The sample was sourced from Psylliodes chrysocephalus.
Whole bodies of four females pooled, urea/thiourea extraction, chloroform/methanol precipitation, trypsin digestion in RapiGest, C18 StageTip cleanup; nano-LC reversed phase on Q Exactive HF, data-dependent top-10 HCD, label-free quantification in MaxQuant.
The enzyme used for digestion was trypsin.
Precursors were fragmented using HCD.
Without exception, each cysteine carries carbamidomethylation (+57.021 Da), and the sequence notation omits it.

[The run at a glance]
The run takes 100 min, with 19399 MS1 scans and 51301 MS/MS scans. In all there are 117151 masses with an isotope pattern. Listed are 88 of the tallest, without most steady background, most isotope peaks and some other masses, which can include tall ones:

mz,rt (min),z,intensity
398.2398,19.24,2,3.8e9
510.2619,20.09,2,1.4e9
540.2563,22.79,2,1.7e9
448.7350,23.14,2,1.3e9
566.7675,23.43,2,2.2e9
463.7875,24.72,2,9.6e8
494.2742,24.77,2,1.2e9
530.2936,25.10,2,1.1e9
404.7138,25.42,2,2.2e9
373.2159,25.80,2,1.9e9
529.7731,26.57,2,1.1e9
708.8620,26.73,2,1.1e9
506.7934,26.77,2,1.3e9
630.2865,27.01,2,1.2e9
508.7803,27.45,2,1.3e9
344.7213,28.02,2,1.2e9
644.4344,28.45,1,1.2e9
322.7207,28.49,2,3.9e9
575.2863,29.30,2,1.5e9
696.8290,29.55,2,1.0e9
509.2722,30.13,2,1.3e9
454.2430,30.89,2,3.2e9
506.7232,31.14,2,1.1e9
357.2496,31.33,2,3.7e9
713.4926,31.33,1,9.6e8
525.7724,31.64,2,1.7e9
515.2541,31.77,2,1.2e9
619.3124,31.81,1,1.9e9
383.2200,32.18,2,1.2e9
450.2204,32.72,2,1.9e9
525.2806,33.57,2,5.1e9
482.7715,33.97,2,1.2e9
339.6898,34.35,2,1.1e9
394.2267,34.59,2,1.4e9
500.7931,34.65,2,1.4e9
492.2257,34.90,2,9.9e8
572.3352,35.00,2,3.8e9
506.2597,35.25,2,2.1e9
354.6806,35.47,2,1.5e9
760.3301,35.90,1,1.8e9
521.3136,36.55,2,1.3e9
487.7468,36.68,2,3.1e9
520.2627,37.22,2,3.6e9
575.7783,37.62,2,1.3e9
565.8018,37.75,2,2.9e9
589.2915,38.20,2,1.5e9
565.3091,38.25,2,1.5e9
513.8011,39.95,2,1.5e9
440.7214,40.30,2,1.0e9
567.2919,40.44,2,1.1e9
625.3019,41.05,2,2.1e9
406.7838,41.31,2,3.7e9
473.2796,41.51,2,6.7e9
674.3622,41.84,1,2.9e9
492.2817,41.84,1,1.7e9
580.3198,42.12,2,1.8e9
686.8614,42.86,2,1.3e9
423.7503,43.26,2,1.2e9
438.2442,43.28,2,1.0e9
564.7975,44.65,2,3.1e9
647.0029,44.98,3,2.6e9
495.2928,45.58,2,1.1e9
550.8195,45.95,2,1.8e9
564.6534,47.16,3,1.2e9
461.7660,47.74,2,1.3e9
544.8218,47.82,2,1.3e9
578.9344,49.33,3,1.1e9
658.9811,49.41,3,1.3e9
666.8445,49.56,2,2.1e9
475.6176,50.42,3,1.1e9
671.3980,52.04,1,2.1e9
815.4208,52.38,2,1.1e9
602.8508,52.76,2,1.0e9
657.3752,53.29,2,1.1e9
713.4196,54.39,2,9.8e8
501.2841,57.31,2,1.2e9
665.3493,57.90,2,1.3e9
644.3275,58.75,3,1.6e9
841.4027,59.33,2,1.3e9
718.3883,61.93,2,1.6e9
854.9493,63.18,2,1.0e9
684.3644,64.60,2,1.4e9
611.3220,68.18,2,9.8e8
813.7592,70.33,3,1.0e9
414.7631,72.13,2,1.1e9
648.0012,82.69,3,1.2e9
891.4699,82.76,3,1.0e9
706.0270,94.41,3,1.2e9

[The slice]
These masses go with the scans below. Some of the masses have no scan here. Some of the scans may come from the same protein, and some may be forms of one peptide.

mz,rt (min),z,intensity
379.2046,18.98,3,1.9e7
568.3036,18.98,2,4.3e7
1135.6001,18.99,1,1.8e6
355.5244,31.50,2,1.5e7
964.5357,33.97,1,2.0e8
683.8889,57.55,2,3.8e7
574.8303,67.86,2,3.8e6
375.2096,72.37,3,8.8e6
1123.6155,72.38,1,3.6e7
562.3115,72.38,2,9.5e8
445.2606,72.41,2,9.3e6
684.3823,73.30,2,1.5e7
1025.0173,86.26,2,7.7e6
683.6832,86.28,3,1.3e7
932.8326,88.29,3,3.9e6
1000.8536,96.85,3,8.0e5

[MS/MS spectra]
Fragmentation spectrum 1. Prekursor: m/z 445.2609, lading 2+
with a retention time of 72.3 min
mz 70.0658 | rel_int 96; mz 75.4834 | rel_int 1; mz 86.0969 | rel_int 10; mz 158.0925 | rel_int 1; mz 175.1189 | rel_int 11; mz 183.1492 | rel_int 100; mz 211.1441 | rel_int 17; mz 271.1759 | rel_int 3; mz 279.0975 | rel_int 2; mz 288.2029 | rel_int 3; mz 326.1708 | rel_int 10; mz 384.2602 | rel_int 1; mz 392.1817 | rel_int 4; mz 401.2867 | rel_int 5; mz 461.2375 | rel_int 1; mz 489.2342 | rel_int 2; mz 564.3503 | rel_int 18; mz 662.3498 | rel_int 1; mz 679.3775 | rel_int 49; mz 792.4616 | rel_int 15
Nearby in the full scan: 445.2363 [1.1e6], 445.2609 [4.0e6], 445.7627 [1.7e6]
Assignments: 175.1189 y1 +R, 288.2029 y2 +L, 401.2867 y3 +L, 564.3503 y4 +Y, 679.3775 y5 +D, 792.4616 y6 +I, 211.1441 b2 +PI, 326.1708 b3 +D, 489.2342 b4 +Y, 158.0925 y1-NH3, 271.1759 y2-NH3, 384.2602 y3-NH3, 662.3498 y5-NH3, 183.1492 a2, 461.2375 a4, 279.0975 internal DY, 392.1817 internal IDY, 70.0658 imm P, 86.0969 imm L/I
Call: PIDYLLR, probability 99%
Source protein: Apolipophorin (PSYICH_LOCUS3168, A0A9P0CET2)

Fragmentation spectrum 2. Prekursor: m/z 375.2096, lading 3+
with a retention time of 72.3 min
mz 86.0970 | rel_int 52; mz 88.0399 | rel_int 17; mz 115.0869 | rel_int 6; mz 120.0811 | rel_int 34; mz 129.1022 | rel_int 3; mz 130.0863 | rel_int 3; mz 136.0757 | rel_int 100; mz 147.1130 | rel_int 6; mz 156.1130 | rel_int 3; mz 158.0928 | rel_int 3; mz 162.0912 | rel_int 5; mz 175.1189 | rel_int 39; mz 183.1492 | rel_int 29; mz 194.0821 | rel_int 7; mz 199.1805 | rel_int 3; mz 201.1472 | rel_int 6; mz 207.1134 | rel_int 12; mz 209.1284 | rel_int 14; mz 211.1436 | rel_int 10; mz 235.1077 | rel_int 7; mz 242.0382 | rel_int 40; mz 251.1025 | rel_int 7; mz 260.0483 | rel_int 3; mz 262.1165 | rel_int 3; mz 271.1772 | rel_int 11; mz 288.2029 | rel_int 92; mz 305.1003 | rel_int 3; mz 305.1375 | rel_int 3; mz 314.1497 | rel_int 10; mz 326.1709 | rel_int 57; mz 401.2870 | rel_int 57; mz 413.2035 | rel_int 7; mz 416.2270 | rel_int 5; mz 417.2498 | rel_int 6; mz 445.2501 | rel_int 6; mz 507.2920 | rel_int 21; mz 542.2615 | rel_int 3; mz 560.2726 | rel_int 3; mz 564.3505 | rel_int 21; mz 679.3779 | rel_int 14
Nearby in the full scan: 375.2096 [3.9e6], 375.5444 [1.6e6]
Compared with scan 1, this peptide measures about 234.10 Da heavier. Shared peaks include scan 1's y1, y2, y3, y4 and y5. Shifted by that mass: scan 1's b3 to 560.2726 (b5 here).
Assignments: 175.1189 y1 +R, 288.2029 y2 +L, 401.2870 y3 +L, 201.1472 y3++, 564.3505 y4 +Y, 679.3779 y5 +D, 235.1077 b2 +FS, 560.2726 b5 +PID, 158.0928 y1-NH3, 271.1772 y2-NH3, 314.1497 b3-H2O, 542.2615 b5-H2O, 207.1134 a2, 183.1492 internal PI-CO, 211.1436 internal PI, 326.1709 internal PID, 413.2035 internal SPID, 86.0970 imm L/I, 88.0399 imm D, 120.0811 imm F, 136.0757 imm Y
Call: FSPIDYLLR, probability 99%
Source protein: Apolipophorin (PSYICH_LOCUS3168, A0A9P0CET2)

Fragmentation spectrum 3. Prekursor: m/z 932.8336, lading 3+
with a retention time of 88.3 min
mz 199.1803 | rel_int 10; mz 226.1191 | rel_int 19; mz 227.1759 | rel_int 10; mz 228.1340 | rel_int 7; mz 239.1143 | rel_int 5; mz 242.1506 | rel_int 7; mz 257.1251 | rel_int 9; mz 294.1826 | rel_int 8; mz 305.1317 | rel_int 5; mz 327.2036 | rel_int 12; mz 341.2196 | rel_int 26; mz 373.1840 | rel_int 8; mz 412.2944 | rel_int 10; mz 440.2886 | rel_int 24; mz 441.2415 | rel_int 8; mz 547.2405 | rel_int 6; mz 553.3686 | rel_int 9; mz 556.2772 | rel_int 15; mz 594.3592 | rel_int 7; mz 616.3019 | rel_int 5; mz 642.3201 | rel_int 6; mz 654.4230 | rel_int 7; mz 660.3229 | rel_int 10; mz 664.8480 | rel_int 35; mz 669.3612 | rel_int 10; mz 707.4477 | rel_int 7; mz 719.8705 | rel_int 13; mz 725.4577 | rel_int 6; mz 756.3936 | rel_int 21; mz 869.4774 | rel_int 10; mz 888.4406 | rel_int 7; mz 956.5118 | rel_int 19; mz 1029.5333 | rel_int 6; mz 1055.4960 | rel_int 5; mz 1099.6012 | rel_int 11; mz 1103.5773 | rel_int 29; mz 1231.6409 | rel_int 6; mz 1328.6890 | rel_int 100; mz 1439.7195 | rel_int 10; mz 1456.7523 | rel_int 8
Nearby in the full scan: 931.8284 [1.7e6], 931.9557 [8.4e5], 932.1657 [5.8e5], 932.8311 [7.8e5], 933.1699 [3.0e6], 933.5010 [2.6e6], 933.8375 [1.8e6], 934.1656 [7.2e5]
Assignments: 294.1826 y2 +FK, 556.2772 y4 +DF, 669.3612 y5 +L, 756.3936 y6 +S, 869.4774 y7 +L, 956.5118 y8 +S, 1103.5773 y9 +F, 1231.6409 y10 +Q, 1328.6890 y11 +P, 664.8480 y11++, 1456.7523 y12 +Q, 227.1759 b2 +IL, 341.2196 b3 +N, 440.2886 b4 +V, 553.3686 b5 +L, 654.4230 b6 +T, 725.4577 b7 +A, 1099.6012 b11, 1439.7195 y12-NH3, 719.8705 y12-H2O++, 707.4477 b7-H2O, 199.1803 a2, 412.2944 a4, 226.1191 internal QP, 228.1340 internal LN, 242.1506 internal LQ, 257.1251 internal QQ, 327.2036 internal LNV
Call: ILNVLTASTADLQQPQFSLSLDFFK, probability 99%
Source protein: Apolipophorin (PSYICH_LOCUS3168, A0A9P0CET2)

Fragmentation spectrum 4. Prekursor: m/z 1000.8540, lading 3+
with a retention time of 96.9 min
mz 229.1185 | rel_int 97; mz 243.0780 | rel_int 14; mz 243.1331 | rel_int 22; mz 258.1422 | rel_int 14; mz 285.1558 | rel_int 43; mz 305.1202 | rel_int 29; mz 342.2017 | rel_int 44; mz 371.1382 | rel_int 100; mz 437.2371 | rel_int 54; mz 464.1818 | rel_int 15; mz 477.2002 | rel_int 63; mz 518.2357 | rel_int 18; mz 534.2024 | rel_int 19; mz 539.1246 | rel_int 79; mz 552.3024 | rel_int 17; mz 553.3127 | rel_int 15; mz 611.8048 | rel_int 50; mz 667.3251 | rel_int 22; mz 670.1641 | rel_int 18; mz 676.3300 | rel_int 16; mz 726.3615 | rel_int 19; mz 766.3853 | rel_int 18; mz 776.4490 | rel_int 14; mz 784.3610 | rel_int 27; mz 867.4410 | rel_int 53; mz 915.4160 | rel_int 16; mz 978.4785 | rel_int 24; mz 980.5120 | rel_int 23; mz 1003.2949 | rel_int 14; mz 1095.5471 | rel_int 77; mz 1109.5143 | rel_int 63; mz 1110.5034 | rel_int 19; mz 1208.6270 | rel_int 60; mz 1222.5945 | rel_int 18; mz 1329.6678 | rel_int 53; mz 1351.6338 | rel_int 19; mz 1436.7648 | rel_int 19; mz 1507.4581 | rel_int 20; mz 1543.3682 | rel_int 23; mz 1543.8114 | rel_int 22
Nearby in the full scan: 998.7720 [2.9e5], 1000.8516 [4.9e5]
Assignments: 552.3024 y4, 667.3251 y5 +D, 766.3853 y6 +V, 867.4410 y7 +T, 980.5120 y8 +L, 1095.5471 y9 +D, 1208.6270 y10 +I, 1436.7648 y12 +EV, 1329.6678 y23++, 229.1185 b2 +DL, 342.2017 b3 +I, 258.1422 y2-H2O, 437.2371 internal IPPE
Call: DLIPPEIPVSEEMIEVIDLTVDYIEK via the M+1 peak, probability 90%
Source protein: Apolipophorin (PSYICH_LOCUS3168, A0A9P0CET2)

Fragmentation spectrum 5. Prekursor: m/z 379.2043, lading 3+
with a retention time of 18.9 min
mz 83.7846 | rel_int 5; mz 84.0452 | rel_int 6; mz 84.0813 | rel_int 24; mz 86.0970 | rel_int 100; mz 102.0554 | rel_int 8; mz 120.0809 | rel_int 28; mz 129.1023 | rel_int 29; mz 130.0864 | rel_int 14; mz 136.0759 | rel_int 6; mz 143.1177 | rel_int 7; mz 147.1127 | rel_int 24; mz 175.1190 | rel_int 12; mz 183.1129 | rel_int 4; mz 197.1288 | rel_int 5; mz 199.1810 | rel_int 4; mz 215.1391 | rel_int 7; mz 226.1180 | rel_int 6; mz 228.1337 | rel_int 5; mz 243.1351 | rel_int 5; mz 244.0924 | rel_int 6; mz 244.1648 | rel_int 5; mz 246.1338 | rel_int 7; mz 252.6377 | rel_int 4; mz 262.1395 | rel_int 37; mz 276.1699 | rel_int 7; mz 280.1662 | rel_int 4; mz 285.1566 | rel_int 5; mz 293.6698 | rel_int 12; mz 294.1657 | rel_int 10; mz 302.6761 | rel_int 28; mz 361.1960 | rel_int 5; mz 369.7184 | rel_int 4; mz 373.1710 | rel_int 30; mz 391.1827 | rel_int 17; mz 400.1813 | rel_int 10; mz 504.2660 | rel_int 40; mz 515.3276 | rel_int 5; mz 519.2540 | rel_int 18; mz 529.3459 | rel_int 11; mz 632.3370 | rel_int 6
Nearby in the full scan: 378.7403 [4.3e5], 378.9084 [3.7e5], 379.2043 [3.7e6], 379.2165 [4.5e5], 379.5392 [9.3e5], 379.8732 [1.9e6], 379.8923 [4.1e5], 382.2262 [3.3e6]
Assignments: 147.1127 y1 +K, 262.1395 y2 +D, 391.1827 y3 +E, 504.2660 y4 +I, 252.6377 y4++, 276.1699 b2 +FK, 519.2540 b4 +NE, 632.3370 b5 +I, 129.1023 y1-H2O, 130.0864 y1-NH3, 373.1710 y3-H2O, 215.1391 internal EI-CO, 243.1351 internal EI, 244.0924 internal NE, 84.0452 imm E-H2O, 84.0813 imm K-NH3, 86.0970 imm L/I, 102.0554 imm E, 120.0809 imm F
Call: FKNEIIEDK, probability 99%
Source protein: Apolipophorin (PSYICH_LOCUS3168, A0A9P0CET2)

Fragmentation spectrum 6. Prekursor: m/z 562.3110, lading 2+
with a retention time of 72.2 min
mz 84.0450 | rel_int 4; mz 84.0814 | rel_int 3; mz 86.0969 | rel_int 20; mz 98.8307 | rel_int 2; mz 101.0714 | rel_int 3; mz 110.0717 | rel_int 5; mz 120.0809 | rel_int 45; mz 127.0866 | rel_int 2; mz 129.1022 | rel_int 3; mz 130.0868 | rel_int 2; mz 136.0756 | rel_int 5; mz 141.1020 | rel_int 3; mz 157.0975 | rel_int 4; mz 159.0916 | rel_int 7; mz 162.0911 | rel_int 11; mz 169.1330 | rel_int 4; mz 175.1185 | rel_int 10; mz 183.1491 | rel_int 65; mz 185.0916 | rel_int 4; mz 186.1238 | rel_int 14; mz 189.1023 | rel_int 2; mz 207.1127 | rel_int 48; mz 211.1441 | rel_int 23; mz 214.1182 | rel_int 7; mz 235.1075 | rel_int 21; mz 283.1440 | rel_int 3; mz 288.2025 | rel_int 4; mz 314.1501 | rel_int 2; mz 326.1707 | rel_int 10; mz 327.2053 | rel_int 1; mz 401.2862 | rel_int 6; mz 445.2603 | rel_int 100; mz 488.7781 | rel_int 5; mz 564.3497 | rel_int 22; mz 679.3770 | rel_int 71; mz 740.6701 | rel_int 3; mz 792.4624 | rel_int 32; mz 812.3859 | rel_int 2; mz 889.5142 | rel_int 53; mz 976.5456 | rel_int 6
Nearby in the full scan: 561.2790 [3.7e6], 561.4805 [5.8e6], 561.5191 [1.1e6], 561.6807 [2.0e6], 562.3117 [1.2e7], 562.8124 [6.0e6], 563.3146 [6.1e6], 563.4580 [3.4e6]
Same neutral mass as scan 2, at another charge and at about the same time. Recurring here: that scan's b2, y1, y2, y3, y4 and y5.
Assignments: 175.1185 y1 +R, 288.2025 y2 +L, 401.2862 y3 +L, 564.3497 y4 +Y, 679.3770 y5 +D, 792.4624 y6 +I, 889.5142 y7 +P, 445.2603 y7++, 976.5456 y8 +S, 488.7781 y8++, 235.1075 b2 +FS, 314.1501 b3-H2O, 207.1127 a2, 157.0975 internal SP-CO, 183.1491 internal PI-CO, 185.0916 internal SP, 211.1441 internal PI, 326.1707 internal PID, 86.0969 imm L/I, 120.0809 imm F, 136.0756 imm Y
Call: FSPIDYLLR, probability 99%
Source protein: Apolipophorin (PSYICH_LOCUS3168, A0A9P0CET2)

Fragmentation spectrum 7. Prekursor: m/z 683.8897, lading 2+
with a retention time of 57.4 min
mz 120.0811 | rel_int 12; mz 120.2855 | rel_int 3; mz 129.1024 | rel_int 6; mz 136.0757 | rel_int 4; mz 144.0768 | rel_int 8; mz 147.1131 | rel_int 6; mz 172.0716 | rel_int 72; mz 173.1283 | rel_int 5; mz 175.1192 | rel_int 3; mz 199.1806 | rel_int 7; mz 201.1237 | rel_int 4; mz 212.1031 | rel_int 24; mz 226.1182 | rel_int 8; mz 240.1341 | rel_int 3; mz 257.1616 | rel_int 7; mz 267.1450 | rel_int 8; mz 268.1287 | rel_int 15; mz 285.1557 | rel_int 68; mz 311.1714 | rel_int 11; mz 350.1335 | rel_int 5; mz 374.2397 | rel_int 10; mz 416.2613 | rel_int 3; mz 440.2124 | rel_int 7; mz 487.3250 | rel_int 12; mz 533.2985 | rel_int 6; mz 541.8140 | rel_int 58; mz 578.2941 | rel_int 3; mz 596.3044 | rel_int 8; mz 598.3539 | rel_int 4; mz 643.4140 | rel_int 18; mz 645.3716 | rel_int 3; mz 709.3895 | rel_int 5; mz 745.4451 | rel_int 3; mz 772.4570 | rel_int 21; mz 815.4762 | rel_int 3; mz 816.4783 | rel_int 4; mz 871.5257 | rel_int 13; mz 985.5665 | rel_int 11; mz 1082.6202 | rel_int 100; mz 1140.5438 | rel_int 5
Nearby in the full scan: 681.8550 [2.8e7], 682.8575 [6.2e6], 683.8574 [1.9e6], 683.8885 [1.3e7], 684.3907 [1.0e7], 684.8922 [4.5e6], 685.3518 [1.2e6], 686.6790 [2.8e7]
Assignments: 147.1131 y1 +K, 374.2397 y4 +GGL, 487.3250 y5 +I, 643.4140 y7 +GV, 772.4570 y8 +E, 871.5257 y9 +V, 985.5665 y10 +N, 1082.6202 y11 +P, 541.8140 y11++, 598.3539 y12++ +L, 172.0716 b2 +NG, 285.1557 b3 +L, 129.1024 y1-H2O, 533.2985 y11-NH3++, 267.1450 b3-H2O, 268.1287 b3-NH3, 578.2941 b6-NH3, 144.0768 a2, 257.1616 a3, 212.1031 internal PN, 311.1714 internal PNV, 440.2124 internal PNVE, 596.3044 internal PNVEGV
Call: NGLPNVEGVIGGLK, probability 99%
Source protein: Apolipophorin (PSYICH_LOCUS3168, A0A9P0CET2)

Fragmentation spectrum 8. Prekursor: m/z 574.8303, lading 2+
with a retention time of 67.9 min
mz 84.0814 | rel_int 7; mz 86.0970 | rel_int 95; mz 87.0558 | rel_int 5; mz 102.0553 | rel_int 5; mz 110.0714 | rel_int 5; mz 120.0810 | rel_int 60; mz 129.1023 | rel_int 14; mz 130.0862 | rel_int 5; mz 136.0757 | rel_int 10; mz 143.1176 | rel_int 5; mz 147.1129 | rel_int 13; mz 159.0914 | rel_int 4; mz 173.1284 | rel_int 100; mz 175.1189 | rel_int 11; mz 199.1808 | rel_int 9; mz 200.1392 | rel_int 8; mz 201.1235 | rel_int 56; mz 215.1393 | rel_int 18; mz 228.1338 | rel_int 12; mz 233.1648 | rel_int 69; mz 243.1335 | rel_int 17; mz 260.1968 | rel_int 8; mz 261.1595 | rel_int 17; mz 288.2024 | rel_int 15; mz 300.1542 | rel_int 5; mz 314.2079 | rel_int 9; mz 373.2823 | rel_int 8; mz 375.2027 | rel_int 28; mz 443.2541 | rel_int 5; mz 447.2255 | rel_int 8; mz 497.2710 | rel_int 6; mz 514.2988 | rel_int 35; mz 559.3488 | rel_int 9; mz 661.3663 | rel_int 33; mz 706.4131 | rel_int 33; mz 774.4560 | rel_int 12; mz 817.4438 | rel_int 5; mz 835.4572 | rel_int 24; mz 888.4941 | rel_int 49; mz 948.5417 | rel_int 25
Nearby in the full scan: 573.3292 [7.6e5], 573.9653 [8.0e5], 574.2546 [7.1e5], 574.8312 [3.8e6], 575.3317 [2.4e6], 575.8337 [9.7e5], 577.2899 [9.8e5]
Assignments: 147.1129 y1 +K, 260.1968 y2 +I, 373.2823 y3 +L, 559.3488 y5 +GE, 706.4131 y6 +F, 835.4572 y7 +E, 948.5417 y8 +L, 201.1235 b2 +SL, 314.2079 b3 +L, 443.2541 b4 +E, 129.1023 y1-H2O, 130.0862 y1-NH3, 817.4438 y7-H2O, 173.1284 a2, 215.1393 internal LE-CO, 243.1335 internal LE, 300.1542 internal GEL, 447.2255 internal LEFG, 84.0814 imm K-NH3, 86.0970 imm L/I, 102.0553 imm E, 120.0810 imm F
Call: SLLEFGELIK, probability 99%
Source protein: Apolipophorin (PSYICH_LOCUS3168, A0A9P0CET2)

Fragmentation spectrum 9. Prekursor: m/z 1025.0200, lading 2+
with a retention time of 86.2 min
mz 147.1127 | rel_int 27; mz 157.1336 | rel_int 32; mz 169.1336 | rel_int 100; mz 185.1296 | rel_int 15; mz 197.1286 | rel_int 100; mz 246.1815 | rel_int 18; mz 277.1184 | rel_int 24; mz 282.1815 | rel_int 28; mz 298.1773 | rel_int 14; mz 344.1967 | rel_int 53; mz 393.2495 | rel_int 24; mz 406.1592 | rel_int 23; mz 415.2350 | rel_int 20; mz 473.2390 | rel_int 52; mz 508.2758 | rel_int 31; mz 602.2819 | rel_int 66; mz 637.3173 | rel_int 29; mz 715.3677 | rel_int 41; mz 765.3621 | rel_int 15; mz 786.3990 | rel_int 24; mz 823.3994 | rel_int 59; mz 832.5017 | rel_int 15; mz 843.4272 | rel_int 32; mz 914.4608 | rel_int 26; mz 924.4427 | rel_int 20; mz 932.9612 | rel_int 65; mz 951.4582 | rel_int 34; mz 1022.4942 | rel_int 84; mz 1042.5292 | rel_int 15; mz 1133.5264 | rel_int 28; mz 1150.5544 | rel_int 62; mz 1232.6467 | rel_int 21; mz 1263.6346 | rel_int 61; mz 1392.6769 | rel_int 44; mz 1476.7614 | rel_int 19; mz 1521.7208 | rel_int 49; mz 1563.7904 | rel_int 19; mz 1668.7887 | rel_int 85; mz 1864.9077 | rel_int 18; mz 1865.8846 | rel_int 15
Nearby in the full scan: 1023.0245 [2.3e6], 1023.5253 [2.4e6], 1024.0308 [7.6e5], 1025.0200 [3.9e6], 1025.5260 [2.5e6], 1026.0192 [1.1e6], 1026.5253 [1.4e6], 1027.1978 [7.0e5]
Assignments: 147.1127 y1 +K, 246.1815 y2 +V, 393.2495 y3 +F, 508.2758 y4 +D, 637.3173 y5 +E, 823.3994 y6 +W, 951.4582 y7 +Q, 1022.4942 y8 +A, 1150.5544 y9 +Q, 1263.6346 y10 +L, 1392.6769 y11 +E, 1521.7208 y12 +E, 1668.7887 y13 +F, 1864.9077 y15 +PV, 932.9612 y15++, 185.1296 b2 +AI, 282.1815 b3 +P, 786.3990 b7, 1133.5264 y9-NH3, 924.4427 y15-NH3++, 157.1336 a2, 169.1336 internal PV-CO, 197.1286 internal PV, 277.1184 internal FE, 344.1967 internal PVF, 406.1592 internal FEE, 473.2390 internal PVFE, 602.2819 internal PVFEE, 715.3677 internal PVFEEL
Call: AIPVFEELQAQWEDFVK, probability 99%
Source protein: Apolipophorin (PSYICH_LOCUS3168, A0A9P0CET2)

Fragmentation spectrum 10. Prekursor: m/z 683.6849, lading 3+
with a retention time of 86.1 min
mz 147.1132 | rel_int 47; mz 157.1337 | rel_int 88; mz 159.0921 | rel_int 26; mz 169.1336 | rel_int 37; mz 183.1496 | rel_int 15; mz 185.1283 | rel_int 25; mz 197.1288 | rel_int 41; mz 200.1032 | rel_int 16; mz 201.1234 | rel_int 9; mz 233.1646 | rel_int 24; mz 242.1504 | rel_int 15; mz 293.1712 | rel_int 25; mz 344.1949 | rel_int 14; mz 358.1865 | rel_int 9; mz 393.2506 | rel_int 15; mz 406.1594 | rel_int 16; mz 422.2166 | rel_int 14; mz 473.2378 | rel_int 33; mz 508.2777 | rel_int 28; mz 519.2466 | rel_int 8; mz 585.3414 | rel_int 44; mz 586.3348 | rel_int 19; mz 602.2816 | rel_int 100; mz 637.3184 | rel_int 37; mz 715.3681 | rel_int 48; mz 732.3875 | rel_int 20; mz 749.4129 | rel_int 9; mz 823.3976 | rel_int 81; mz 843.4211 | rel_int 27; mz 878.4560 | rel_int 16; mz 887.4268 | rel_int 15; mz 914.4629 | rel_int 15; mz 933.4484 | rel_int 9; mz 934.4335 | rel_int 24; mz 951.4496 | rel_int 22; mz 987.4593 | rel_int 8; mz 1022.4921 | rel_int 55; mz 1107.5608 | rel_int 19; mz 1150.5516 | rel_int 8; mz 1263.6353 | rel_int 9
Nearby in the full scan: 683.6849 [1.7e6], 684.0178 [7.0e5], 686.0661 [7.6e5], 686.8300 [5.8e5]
Same neutral mass as scan 9, in a different charge state and at about the same time. The peaks in common include scan 9's y3, y4, y5, y6, y7, y8, y9 and y10.
Assignments: 147.1132 y1 +K, 393.2506 y3 +FV, 197.1288 y3++, 508.2777 y4 +D, 637.3184 y5 +E, 823.3976 y6 +W, 951.4496 y7 +Q, 1022.4921 y8 +A, 1150.5516 y9 +Q, 1263.6353 y10 +L, 185.1283 b2 +AI, 933.4484 y7-H2O, 934.4335 y7-NH3, 157.1337 a2, 200.1032 internal QA, 242.1504 internal LQ, 344.1949 internal PVF, 406.1594 internal FEE, 473.2378 internal PVFE, 519.2466 internal FEEL, 602.2816 internal PVFEE, 715.3681 internal PVFEEL, 159.0921 imm W
Call: AIPVFEELQAQWEDFVK, probability 99%
Source protein: Apolipophorin (PSYICH_LOCUS3168, A0A9P0CET2)

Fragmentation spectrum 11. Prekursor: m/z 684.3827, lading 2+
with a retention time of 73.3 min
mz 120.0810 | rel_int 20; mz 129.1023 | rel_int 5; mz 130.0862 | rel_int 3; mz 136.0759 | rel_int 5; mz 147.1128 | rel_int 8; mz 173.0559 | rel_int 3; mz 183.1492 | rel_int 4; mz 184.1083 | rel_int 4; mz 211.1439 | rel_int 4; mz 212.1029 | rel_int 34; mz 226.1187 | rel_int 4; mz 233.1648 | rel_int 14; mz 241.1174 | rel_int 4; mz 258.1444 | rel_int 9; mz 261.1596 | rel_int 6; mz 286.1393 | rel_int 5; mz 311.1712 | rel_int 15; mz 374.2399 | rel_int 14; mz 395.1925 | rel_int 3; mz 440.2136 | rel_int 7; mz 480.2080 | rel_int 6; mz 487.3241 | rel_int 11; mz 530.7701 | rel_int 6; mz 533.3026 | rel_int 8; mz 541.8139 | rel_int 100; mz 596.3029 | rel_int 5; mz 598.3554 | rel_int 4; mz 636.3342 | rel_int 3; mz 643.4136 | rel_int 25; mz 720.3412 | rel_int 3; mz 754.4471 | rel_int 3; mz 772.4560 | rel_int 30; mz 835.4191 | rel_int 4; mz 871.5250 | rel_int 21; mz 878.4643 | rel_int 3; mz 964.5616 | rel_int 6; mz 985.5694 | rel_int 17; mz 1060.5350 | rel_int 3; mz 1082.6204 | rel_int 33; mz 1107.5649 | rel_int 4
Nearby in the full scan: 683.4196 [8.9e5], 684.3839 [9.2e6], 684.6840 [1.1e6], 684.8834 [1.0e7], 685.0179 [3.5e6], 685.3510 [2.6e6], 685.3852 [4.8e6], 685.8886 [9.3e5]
Relative to scan 7, this peptide measures about 0.99 Da heavier. The peaks in common include that scan's y5, y7, y8, y9, y10, y11, y11++ and y12++. Moved by the same mass: that scan's b2 to 173.0559, b3 to 286.1393.
Assignments: 147.1128 y1 +K, 374.2399 y4 +GGL, 487.3241 y5 +I, 643.4136 y7 +GV, 772.4560 y8 +E, 871.5250 y9 +V, 985.5694 y10 +N, 1082.6204 y11 +P, 541.8139 y11++, 598.3554 y12++ +L, 173.0559 b2 +N[Deamidated]G, 286.1393 b3 +L, 596.3029 b6 +PNV, 129.1023 y1-H2O, 130.0862 y1-NH3, 754.4471 y8-H2O, 533.3026 y11-NH3++, 480.2080 b5-NH3, 258.1444 a3, 183.1492 internal LP-CO, 184.1083 internal PN-CO, 211.1439 internal LP, 212.1029 internal PN, 311.1712 internal PNV, 440.2136 internal PNVE
Call: N[Deamidated]GLPNVEGVIGGLK, probability 98%
Source protein: Apolipophorin (PSYICH_LOCUS3168, A0A9P0CET2)

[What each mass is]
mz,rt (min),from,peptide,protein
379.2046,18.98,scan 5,FKNEIIEDK,Apolipophorin (A0A9P0CET2)
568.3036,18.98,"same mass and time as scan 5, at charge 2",FKNEIIEDK,Apolipophorin (A0A9P0CET2)
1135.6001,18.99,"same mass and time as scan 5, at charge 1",FKNEIIEDK,Apolipophorin (A0A9P0CET2)
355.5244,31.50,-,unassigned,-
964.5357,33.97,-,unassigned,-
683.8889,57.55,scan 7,NGLPNVEGVIGGLK,Apolipophorin (A0A9P0CET2)
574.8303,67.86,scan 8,SLLEFGELIK,Apolipophorin (A0A9P0CET2)
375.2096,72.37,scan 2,FSPIDYLLR,Apolipophorin (A0A9P0CET2)
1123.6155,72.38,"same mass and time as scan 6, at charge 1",FSPIDYLLR,Apolipophorin (A0A9P0CET2)
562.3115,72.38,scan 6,FSPIDYLLR,Apolipophorin (A0A9P0CET2)
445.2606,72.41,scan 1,PIDYLLR,Apolipophorin (A0A9P0CET2)
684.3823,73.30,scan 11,N[Deamidated]GLPNVEGVIGGLK,Apolipophorin (A0A9P0CET2)
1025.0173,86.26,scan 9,AIPVFEELQAQWEDFVK,Apolipophorin (A0A9P0CET2)
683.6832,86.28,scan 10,AIPVFEELQAQWEDFVK,Apolipophorin (A0A9P0CET2)
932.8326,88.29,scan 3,ILNVLTASTADLQQPQFSLSLDFFK,Apolipophorin (A0A9P0CET2)
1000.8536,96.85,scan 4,DLIPPEIPVSEEMIEVIDLTVDYIEK via the M+1 peak,Apolipophorin (A0A9P0CET2)

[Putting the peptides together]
- Scans 1, 2, 3, 4, 5, 6, 7, 8, 9, 10 and 11: 8 peptides of Apolipophorin (PSYICH_LOCUS3168, A0A9P0CET2). These scans cover residues 2498-2516, 2645-2675, 2683-2708, 2735-2759 and 2769-2777 of its 3356 residues.